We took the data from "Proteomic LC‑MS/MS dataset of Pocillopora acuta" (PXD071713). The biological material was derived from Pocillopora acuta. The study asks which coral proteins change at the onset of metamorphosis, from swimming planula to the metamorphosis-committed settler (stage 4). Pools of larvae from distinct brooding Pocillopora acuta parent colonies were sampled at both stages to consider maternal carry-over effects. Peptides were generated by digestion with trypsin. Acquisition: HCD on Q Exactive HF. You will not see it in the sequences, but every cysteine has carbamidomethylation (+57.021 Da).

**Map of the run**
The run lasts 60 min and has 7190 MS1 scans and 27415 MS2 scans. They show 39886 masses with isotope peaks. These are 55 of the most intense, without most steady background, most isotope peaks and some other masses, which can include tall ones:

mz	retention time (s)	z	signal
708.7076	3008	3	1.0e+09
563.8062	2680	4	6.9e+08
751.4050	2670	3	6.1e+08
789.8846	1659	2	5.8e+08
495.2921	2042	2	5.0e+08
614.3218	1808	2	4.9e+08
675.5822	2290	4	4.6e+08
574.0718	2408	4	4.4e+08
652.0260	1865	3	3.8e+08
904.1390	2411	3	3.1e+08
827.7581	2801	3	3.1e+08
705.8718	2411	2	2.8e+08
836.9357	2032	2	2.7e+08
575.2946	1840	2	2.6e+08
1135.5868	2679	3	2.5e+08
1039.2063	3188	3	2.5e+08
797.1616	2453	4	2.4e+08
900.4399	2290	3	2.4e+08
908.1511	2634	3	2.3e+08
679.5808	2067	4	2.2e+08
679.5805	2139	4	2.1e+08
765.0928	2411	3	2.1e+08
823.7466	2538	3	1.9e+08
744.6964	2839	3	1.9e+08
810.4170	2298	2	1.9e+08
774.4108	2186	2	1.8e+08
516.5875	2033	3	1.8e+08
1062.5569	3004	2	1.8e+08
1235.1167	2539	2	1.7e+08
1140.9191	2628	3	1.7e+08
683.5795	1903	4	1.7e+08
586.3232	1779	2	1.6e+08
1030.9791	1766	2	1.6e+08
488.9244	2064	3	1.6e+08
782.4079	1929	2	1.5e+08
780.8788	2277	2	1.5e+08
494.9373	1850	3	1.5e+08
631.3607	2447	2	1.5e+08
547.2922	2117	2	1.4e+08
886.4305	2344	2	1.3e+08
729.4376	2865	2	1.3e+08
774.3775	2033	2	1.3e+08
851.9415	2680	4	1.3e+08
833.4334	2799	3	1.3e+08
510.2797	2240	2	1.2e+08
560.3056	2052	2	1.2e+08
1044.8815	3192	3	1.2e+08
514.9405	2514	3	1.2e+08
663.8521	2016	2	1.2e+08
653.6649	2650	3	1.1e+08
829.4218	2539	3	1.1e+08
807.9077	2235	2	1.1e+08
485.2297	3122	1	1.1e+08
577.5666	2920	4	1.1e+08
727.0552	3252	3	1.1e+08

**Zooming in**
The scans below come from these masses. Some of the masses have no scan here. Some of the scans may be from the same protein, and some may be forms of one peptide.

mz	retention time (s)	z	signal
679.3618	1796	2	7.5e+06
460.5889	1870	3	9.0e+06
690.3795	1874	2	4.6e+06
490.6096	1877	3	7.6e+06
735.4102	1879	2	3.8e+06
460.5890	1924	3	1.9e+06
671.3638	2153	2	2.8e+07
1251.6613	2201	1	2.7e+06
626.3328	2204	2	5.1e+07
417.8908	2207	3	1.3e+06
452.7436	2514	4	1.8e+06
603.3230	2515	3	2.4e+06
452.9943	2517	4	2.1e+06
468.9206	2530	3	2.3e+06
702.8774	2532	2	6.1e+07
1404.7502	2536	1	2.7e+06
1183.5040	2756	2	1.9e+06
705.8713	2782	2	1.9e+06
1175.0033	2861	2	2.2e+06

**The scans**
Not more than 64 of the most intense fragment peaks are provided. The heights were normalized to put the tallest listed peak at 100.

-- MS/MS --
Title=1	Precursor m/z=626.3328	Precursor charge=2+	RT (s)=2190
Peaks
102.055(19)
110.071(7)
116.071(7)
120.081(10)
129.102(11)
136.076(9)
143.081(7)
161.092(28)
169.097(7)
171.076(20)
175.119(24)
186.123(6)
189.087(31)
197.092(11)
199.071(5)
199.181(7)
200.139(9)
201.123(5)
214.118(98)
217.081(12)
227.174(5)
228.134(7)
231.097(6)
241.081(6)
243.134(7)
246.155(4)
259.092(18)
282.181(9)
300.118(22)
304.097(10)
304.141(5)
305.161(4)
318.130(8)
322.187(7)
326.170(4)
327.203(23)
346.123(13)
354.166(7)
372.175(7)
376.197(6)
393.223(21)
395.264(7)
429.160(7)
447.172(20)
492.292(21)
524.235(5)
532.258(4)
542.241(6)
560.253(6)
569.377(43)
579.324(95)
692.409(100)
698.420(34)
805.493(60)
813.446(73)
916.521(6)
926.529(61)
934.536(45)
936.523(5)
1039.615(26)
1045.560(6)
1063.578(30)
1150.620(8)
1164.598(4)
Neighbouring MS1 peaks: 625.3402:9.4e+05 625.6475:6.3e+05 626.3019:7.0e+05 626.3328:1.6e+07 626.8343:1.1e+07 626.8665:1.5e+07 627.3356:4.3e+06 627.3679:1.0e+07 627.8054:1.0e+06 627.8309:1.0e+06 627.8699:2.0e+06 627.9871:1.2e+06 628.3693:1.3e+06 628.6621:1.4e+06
Potential peptides:
  TSEELLSVAFR, confident, 99%
Source protein: a variant or close relative of EF-hand domain-containing protein (pdam_00003990, A0A3M6TE70, Pocillopora damicornis)
Matched peaks: y6 (692.409) | y5 (579.324) | y7 (805.493) | y8 (934.536) | b2 (189.087) | y9 (1063.578) | a2 (161.092) | y1 (175.119) | b3-H2O (300.118) | y4 (492.292) | y3 (393.223) | b2-H2O (171.076) | b4 (447.172) | imm(E) (102.055) | int(EE) (259.092) | int(SEE) (346.123) | int(SE) (217.081) | imm(F) (120.081) | b3 (318.130) | int(LL-CO) (199.181) | b4-H2O (429.160) | int(EEL) (372.175) | y2 (322.187) | int(EL) (243.134) | int(EEL-H2O) (354.166) | int(EE-H2O) (241.081) | y3-NH3 (376.197) | b5 (560.253) | y8-H2O (916.521) | b5-H2O (542.241) | y9-H2O (1045.560) | int(EE-CO) (231.097) | int(SE-H2O) (199.071) | int(LS) (201.123) | int(LL) (227.174) | a5 (532.258) | y2-NH3 (305.161)

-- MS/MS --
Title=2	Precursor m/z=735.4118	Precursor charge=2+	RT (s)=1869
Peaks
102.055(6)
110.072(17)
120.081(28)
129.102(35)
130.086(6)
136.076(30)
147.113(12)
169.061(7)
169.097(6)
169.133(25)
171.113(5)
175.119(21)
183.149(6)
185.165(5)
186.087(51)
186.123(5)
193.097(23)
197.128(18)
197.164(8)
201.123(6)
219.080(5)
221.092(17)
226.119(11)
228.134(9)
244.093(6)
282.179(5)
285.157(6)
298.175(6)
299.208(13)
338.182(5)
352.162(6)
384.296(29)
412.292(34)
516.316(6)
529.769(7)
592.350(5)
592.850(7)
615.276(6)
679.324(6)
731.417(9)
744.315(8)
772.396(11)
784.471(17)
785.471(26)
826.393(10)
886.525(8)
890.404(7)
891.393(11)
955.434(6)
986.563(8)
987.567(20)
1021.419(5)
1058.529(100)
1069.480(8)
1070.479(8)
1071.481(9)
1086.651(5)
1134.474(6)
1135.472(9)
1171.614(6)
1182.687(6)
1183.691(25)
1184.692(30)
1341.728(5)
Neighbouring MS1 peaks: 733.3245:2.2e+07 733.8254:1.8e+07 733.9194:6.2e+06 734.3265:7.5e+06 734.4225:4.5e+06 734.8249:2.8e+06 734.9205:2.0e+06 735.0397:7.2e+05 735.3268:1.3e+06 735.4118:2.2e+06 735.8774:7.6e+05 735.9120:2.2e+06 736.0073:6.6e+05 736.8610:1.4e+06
Potential peptides:
  KGLIPAMQDEVIR, confident, 99%
Source protein: a variant or close relative of EF-hand domain-containing protein (pdam_00003990, A0A3M6TE70, Pocillopora damicornis)
Matched peaks: y9 (1058.529) | b4 (412.292) | a4 (384.296) | y1 (175.119) | b3 (299.208) | y9^2 (529.769) | y10 (1171.614) | imm(E) (102.055) | y4 (516.316) | b2-NH3 (169.097) | y12 (1341.728) | b2 (186.123) | b3-NH3 (282.179)

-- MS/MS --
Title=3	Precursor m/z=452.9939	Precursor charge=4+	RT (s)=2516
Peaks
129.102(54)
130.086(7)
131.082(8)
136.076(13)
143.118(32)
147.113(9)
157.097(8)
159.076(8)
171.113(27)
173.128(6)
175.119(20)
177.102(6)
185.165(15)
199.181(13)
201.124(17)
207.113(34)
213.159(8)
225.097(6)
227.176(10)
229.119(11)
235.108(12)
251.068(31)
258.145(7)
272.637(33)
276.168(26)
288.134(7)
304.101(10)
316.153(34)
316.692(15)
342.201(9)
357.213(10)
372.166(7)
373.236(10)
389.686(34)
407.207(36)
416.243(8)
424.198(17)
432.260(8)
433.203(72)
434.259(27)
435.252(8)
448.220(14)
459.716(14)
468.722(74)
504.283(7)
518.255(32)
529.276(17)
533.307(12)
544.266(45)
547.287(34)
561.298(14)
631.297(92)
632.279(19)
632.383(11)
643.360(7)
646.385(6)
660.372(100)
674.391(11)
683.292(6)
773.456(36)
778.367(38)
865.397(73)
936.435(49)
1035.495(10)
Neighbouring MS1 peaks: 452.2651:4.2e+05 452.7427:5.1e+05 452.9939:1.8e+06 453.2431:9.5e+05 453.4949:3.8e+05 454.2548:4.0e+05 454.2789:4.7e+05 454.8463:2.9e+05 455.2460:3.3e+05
Potential peptides:
  VGFKDIIVASFSHMTR via the M+1 peak, confident, 99%
Source protein: EF-hand domain-containing protein (pdam_00003990, A0A3M6TE70, Pocillopora damicornis)
Matched peaks: b6 (660.372) | y5 (631.297) | y8^2 (468.722) | y7 (865.397) | y7^2 (433.203) | a2 (129.102) | y8 (936.435) | y4 (544.266) | y6 (778.367) | y3 (407.207) | b7 (773.456) | b5 (547.287) | int(SF-CO) (207.113) | y6^2 (389.686) | y5^2 (316.153) | y4^2 (272.637) | y9^2 (518.255) | int(VA-CO) (143.118) | int(VA) (171.113) | y2 (276.168) | y1 (175.119) | y7-H2O^2 (424.198) | b5-H2O (529.276) | int(DI-CO) (201.124) | int(IV-CO) (185.165) | int(GFKD) (448.220) | y8-H2O^2 (459.716) | int(II-CO) (199.181) | int(SF) (235.108) | int(DI) (229.119) | int(II) (227.176) | y9 (1035.495) | int(KDI) (357.213) | int(DII) (342.201) | int(AS) (159.076) | int(IV) (213.159) | b4 (432.260) | b2 (157.097) | int(AS-CO) (131.082) | int(FSH) (372.166) | int(VAS) (258.145) | int(FKDI) (504.283) | int(SH) (225.097)

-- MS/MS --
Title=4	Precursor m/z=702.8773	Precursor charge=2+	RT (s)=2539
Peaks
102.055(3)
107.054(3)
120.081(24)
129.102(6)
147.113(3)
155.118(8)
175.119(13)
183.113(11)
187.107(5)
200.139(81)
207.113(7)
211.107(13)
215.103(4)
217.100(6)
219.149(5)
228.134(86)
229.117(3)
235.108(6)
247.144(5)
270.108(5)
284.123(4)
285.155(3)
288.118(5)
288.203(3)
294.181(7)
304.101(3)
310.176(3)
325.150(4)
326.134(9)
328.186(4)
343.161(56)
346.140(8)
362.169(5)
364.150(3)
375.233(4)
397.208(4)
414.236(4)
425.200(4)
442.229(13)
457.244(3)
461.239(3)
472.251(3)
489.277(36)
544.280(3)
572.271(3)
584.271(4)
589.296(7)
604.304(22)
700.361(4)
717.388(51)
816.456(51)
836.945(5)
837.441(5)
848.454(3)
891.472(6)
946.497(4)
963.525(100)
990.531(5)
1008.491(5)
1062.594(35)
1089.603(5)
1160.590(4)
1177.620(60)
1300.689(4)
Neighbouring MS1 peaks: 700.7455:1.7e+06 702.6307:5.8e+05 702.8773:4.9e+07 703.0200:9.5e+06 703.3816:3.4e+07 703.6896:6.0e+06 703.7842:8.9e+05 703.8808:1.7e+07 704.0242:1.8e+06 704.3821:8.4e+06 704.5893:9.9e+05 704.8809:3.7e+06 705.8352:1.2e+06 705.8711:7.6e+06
Potential peptides:
  NLDVFVLDNSLR, confident, 99%
Source protein: EF-hand domain-containing protein (pdam_00003990, A0A3M6TE70, Pocillopora damicornis)
Matched peaks: y8 (963.525) | b2 (228.134) | a2 (200.139) | y10 (1177.620) | b3 (343.161) | y6 (717.388) | y7 (816.456) | y4 (489.277) | y9 (1062.594) | imm(F) (120.081) | y5 (604.304) | y1 (175.119) | b2-NH3 (211.107) | b4 (442.229) | b3-NH3 (326.134) | b5 (589.296) | int(VF) (247.144) | int(DV-CO) (187.107) | int(DVF) (362.169) | int(VF-CO) (219.149) | b3-H2O (325.150) | a4 (414.236) | int(DV) (215.103) | b4-NH3 (425.200) | int(LDV) (328.186) | y3 (375.233) | y8-NH3 (946.497) | y10-NH3 (1160.590) | y6-NH3 (700.361) | y2 (288.203) | int(DVFV) (461.239) | y4-NH3 (472.251) | int(LD) (229.117) | b5-NH3 (572.271)

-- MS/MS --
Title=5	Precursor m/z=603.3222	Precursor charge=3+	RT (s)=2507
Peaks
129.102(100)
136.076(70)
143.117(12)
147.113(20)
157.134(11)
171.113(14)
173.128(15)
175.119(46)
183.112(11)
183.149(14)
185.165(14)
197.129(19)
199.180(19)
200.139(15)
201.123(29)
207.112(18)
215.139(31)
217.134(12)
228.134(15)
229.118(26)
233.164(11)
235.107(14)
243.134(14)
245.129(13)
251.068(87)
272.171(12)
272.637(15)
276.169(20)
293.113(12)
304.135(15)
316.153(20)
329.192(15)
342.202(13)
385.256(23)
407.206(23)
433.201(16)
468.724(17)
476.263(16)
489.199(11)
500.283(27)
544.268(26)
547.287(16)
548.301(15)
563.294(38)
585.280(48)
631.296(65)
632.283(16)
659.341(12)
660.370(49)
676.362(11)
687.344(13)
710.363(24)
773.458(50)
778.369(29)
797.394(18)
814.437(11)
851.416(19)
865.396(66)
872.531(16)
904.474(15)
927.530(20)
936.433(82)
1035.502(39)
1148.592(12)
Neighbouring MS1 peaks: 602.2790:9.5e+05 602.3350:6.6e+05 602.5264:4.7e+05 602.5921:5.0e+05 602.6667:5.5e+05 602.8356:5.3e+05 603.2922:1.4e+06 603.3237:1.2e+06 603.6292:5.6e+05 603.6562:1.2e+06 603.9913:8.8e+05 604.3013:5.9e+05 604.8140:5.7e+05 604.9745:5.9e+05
Potential peptides:
  VGFKDIIVASFSHMTR, confident, 99%
Source protein: EF-hand domain-containing protein (pdam_00003990, A0A3M6TE70, Pocillopora damicornis)
Matched peaks: a2 (129.102) | y8 (936.433) | y7 (865.396) | y5 (631.296) | b7 (773.458) | b6 (660.370) | y1 (175.119) | y9 (1035.502) | y6 (778.369) | int(DI-CO) (201.123) | int(DI) (229.118) | y4 (544.268) | y3 (407.206) | y5^2 (316.153) | y2 (276.169) | int(SF-CO) (207.112) | y8^2 (468.724) | b5 (547.287) | y7^2 (433.201) | b8 (872.531) | precursor^2 (904.474) | y4^2 (272.637) | int(VA) (171.113) | int(SF) (235.107) | int(DII) (342.202) | y10 (1148.592) | int(VA-CO) (143.117)

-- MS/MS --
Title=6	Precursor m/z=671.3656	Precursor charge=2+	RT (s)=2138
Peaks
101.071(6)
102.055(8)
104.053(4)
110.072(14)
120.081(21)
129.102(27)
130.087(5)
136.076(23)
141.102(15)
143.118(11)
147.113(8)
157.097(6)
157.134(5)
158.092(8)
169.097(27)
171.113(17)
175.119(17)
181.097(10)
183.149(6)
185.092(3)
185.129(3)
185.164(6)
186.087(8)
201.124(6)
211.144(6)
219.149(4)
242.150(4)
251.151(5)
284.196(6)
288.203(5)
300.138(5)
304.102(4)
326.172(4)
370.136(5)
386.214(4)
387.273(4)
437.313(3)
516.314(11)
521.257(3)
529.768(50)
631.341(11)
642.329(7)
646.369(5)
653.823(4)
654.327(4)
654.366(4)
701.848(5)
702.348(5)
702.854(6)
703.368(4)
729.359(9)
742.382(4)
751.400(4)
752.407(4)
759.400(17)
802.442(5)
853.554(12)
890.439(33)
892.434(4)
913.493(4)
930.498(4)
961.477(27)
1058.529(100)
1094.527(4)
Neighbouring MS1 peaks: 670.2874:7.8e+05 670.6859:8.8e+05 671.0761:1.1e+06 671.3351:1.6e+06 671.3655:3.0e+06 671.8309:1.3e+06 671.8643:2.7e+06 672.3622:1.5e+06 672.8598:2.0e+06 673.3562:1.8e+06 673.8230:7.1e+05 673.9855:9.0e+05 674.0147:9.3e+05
Relative to scan 2, the neutral mass is about 128.09 Da lighter. Shared peaks include scan 2's y1, y4, y9 and y9^2. Moved by the same mass: that scan's b3 to 171.113 (b2 here), b4 to 284.196 (b3 here).
Potential peptides:
  GLIPAMQDEVIR, confident, 99%
Source protein: a variant or close relative of EF-hand domain-containing protein (pdam_00003990, A0A3M6TE70, Pocillopora damicornis)
Matched peaks: y9 (1058.529) | y9^2 (529.768) | y7 (890.439) | int(PA) (169.097) | y8 (961.477) | y1 (175.119) | b2 (171.113) | y6 (759.400) | int(PA-CO) (141.102) | y4 (516.314) | a2 (143.118) | y5 (631.341) | y1-NH3 (158.092) | imm(E) (102.055) | imm(Q) (101.071) | int(IP) (211.144) | b3 (284.196) | int(IP-CO) (183.149) | y2 (288.203) | int(PAM) (300.138) | y3 (387.273) | imm(M) (104.053) | y9-NH3^2 (521.257)

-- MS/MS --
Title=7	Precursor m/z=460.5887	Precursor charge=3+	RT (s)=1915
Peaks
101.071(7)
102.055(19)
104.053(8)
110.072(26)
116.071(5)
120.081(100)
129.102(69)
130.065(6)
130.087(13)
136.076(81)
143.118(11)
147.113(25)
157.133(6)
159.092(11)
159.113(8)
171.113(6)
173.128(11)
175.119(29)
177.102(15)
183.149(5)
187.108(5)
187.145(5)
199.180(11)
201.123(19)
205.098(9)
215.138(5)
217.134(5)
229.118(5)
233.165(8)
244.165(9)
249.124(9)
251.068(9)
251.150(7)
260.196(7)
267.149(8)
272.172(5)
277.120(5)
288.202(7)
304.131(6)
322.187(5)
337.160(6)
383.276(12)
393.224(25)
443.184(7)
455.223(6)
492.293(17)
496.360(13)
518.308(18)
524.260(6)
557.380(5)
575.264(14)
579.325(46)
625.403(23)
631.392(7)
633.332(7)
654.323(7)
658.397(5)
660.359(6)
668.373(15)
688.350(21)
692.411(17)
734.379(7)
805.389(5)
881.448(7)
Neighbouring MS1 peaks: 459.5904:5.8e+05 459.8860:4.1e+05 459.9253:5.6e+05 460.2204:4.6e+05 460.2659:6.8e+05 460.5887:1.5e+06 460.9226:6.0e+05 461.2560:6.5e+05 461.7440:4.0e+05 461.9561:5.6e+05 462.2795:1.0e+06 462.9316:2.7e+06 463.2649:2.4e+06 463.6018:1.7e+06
Against scan 1, the neutral mass is about 128.09 Da heavier. Shared peaks include that scan's y1, y2, y3, y4, y5 and y6. Moved by the same mass: scan 1's b4 to 575.264 (b5 here), b5 to 688.350 (b6 here).
Potential peptides:
  KTSEELLSVAFR, confident, 99%
Source protein: a variant or close relative of EF-hand domain-containing protein (pdam_00003990, A0A3M6TE70, Pocillopora damicornis)
Matched peaks: imm(F) (120.081) | y5 (579.325) | y1 (175.119) | y3 (393.224) | b6 (688.350) | imm(E) (102.055) | y6 (692.411) | y4 (492.293) | b5 (575.264) | a6 (660.359) | y2 (322.187)

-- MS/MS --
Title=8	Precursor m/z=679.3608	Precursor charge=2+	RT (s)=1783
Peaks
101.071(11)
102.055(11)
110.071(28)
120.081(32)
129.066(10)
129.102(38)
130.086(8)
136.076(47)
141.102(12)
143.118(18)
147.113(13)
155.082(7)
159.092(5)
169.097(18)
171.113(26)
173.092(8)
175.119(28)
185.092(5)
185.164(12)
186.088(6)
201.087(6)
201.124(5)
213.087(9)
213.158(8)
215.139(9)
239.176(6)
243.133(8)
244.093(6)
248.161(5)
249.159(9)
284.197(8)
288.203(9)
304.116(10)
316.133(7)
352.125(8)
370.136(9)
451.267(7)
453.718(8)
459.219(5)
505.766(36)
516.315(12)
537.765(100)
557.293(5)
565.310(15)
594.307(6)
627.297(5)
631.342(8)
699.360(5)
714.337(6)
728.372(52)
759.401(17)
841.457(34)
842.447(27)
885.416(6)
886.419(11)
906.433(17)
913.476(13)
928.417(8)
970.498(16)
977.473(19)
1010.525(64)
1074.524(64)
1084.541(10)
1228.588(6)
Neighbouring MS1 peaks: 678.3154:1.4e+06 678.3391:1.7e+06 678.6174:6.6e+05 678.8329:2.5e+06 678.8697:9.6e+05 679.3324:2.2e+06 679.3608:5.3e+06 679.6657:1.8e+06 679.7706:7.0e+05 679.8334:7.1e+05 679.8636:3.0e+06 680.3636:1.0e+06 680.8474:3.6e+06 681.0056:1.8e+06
Relative to scan 6, the neutral mass is about 15.99 Da heavier. The peaks in common include that scan's b2, b3, y1, y2, y4, y5 and y6. Moved by the same mass, divided by the ion's charge: that scan's y7 to 906.433, y8 to 977.473, y9 to 1074.524, y9^2 to 537.765.
Potential peptides:
  GLIPAM(ox)QDEVIR, confident, 99%
Source protein: a variant or close relative of EF-hand domain-containing protein (pdam_00003990, A0A3M6TE70, Pocillopora damicornis)
Matched peaks: y9^2 (537.765) | y9-CH4SO (1010.525) | y9 (1074.524) | y9-CH4SO^2 (505.766) | y1 (175.119) | b2 (171.113) | y8 (977.473) | a2 (143.118) | y7 (906.433) | y6 (759.401) | y8-CH4SO (913.476) | y4 (516.315) | imm(E) (102.055) | imm(Q) (101.071) | y2 (288.203) | b3 (284.197) | y7^2 (453.718) | y5 (631.342) | int(PAM(ox)) (316.133) | y10^2 (594.307)

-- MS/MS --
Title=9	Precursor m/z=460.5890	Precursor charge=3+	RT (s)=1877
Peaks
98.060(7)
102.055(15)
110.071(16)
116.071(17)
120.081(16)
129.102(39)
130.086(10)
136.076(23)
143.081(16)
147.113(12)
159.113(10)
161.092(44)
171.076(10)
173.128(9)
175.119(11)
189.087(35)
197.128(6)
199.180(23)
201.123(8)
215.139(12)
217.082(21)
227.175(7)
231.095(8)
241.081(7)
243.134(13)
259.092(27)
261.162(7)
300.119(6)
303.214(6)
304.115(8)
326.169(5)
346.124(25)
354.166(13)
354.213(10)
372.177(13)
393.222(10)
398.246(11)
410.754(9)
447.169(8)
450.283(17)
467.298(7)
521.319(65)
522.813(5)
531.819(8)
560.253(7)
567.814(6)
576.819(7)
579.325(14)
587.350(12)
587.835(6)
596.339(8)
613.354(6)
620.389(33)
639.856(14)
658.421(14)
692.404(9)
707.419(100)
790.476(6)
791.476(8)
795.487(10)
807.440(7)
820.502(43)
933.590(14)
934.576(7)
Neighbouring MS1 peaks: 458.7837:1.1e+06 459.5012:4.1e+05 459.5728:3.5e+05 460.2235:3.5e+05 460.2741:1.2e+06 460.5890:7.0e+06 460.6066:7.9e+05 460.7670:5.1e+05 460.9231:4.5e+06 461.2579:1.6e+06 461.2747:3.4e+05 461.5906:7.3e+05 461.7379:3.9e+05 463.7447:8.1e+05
Against scan 1, the neutral mass is about 128.09 Da heavier. Recurring here: that scan's b2, b4 and b5. Moved by the same mass: scan 1's y1 to 303.214 (y2 here), y2 to 450.283 (y3 here), y3 to 521.319 (y4 here), y4 to 620.389 (y5 here), y5 to 707.419 (y6 here).
Potential peptides:
  TSEELLSVAFRK, confident, 99%
Source protein: a variant or close relative of EF-hand domain-containing protein (pdam_00003990, A0A3M6TE70, Pocillopora damicornis)
Matched peaks: y6 (707.419) | y4 (521.319) | a2 (161.092) | y7 (820.502) | y1-H2O (129.102) | b2 (189.087) | y5 (620.389) | int(EE) (259.092) | int(SEE) (346.124) | int(LL-CO) (199.180) | int(SE) (217.082) | y3 (450.283) | imm(F) (120.081) | imm(E) (102.055) | y8 (933.590) | y11^2 (639.856) | int(EEL-H2O) (354.166) | int(EEL) (372.177) | int(EL) (243.134) | int(EL-CO) (215.139) | y1 (147.113) | y6^2 (354.213) | y1-NH3 (130.086) | b2-H2O (171.076) | int(LS-CO) (173.128) | y7^2 (410.754) | b4 (447.169) | int(EE-CO) (231.095) | int(LS) (201.123) | y10^2 (596.339) | y9^2 (531.819) | y8^2 (467.298) | int(EE-H2O) (241.081) | b5 (560.253) | y4^2 (261.162) | int(LL) (227.175) | b3-H2O (300.119) | y2 (303.214) | y9-H2O^2 (522.813)

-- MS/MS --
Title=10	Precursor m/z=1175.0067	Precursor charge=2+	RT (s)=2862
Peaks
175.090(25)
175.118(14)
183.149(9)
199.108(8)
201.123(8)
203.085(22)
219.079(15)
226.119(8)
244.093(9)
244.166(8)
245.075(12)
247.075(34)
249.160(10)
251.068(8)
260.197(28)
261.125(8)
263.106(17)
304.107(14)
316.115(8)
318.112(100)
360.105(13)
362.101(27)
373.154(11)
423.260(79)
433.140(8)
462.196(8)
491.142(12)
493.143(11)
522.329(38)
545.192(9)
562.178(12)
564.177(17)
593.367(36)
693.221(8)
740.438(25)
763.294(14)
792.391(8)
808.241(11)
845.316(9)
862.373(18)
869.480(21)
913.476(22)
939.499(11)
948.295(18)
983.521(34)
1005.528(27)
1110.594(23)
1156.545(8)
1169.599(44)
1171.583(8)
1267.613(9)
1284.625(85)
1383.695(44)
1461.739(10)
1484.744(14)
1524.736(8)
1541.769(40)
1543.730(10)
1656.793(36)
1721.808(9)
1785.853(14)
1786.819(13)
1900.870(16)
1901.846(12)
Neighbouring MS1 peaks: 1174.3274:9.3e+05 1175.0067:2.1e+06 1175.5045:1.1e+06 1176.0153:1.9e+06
Potential peptides:
  AMDMDEDGTVDWNEFAVYLK, confident, 99%
Source protein: a variant or close relative of EF-hand domain-containing protein (pdam_00003990, A0A3M6TE70, Pocillopora damicornis)
Matched peaks: b3 (318.112) | y10 (1284.625) | y3 (423.260) | y11 (1383.695) | y9 (1169.599) | y13 (1541.769) | y4 (522.329) | y14 (1656.793) | y5 (593.367) | y8 (983.521) | int(MD) (247.075) | y2 (260.197) | int(DMD) (362.101) | y6 (740.438) | a2 (175.090) | b2 (203.085) | y7 (869.480) | b5 (564.177) | y16 (1900.870) | int(MD-CO) (219.079) | y15 (1785.853) | y12 (1484.744) | int(DED) (360.105) | int(DE) (245.075) | int(DMDE) (491.142) | b7 (808.241) | int(MDMD) (493.143) | y10-NH3 (1267.613) | int(NE) (244.093) | int(TV) (201.123) | int(NEFA) (462.196) | b6 (693.221) | y13-NH3 (1524.736)

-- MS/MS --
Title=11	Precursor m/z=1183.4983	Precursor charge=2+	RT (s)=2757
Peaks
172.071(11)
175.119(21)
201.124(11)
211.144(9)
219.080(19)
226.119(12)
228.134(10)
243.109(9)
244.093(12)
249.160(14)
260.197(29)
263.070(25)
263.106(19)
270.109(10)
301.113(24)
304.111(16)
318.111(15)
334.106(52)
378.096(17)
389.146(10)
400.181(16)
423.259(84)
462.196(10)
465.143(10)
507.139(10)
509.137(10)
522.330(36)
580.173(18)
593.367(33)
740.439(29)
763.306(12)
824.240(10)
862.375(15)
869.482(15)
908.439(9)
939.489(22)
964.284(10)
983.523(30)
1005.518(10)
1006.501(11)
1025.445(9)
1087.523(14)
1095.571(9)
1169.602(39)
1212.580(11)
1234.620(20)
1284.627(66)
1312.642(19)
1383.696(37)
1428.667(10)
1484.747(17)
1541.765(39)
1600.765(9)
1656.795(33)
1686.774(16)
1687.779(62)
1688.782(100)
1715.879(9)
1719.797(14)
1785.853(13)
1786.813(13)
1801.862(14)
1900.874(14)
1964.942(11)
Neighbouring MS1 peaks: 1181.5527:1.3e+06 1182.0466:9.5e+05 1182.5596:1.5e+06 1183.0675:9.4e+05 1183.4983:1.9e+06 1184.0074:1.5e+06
Potential peptides:
  AM(ox)DMDEDGTVDWNEFAVYLK via the M+1 peak, fairly confident, 95%
Source protein: a variant or close relative of EF-hand domain-containing protein (pdam_00003990, A0A3M6TE70, Pocillopora damicornis)
Matched peaks: y3 (423.259) | y10 (1284.627) | b3 (334.106) | y9 (1169.602) | y13 (1541.765) | y11 (1383.696) | y4 (522.330) | y5 (593.367) | y14 (1656.795) | y8 (983.523) | y2 (260.197) | y6 (740.439) | int(M(ox)D) (263.070) | b2 (219.080) | b5 (580.173) | y12 (1484.747) | y7 (869.482) | y16 (1900.874) | y15 (1785.853) | int(NE) (244.093) | int(TV) (201.124) | b3-CH4SO (270.109) | int(M(ox)DMD) (509.137) | b4 (465.143) | int(NEFA) (462.196) | b7 (824.240)

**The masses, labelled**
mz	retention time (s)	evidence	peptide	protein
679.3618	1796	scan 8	GLIPAM(ox)QDEVIR	a variant or close relative of EF-hand domain-containing protein (A0A3M6TE70)
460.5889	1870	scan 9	TSEELLSVAFRK	a variant or close relative of EF-hand domain-containing protein (A0A3M6TE70)
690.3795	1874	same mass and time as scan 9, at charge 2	TSEELLSVAFRK	a variant or close relative of EF-hand domain-containing protein (A0A3M6TE70)
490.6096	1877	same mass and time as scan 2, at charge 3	KGLIPAMQDEVIR	a variant or close relative of EF-hand domain-containing protein (A0A3M6TE70)
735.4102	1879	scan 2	KGLIPAMQDEVIR	a variant or close relative of EF-hand domain-containing protein (A0A3M6TE70)
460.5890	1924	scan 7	KTSEELLSVAFR	a variant or close relative of EF-hand domain-containing protein (A0A3M6TE70)
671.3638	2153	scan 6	GLIPAMQDEVIR	a variant or close relative of EF-hand domain-containing protein (A0A3M6TE70)
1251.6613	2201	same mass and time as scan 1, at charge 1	TSEELLSVAFR	a variant or close relative of EF-hand domain-containing protein (A0A3M6TE70)
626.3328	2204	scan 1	TSEELLSVAFR	a variant or close relative of EF-hand domain-containing protein (A0A3M6TE70)
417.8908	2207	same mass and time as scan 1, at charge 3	TSEELLSVAFR	a variant or close relative of EF-hand domain-containing protein (A0A3M6TE70)
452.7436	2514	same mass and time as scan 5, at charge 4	VGFKDIIVASFSHMTR	EF-hand domain-containing protein (A0A3M6TE70)
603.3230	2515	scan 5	VGFKDIIVASFSHMTR	EF-hand domain-containing protein (A0A3M6TE70)
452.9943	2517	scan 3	VGFKDIIVASFSHMTR via the M+1 peak	EF-hand domain-containing protein (A0A3M6TE70)
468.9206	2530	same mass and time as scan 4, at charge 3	NLDVFVLDNSLR	EF-hand domain-containing protein (A0A3M6TE70)
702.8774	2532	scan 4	NLDVFVLDNSLR	EF-hand domain-containing protein (A0A3M6TE70)
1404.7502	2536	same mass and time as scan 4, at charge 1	NLDVFVLDNSLR	EF-hand domain-containing protein (A0A3M6TE70)
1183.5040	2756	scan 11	AM(ox)DMDEDGTVDWNEFAVYLK via the M+1 peak	a variant or close relative of EF-hand domain-containing protein (A0A3M6TE70)
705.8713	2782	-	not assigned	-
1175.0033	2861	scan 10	AMDMDEDGTVDWNEFAVYLK	a variant or close relative of EF-hand domain-containing protein (A0A3M6TE70)

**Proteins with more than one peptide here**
- Scans 1, 2, 3, 4, 5, 6, 7, 8, 9, 10 and 11: 8 peptides of EF-hand domain-containing protein (pdam_00003990, A0A3M6TE70, Pocillopora damicornis) or of its close relatives.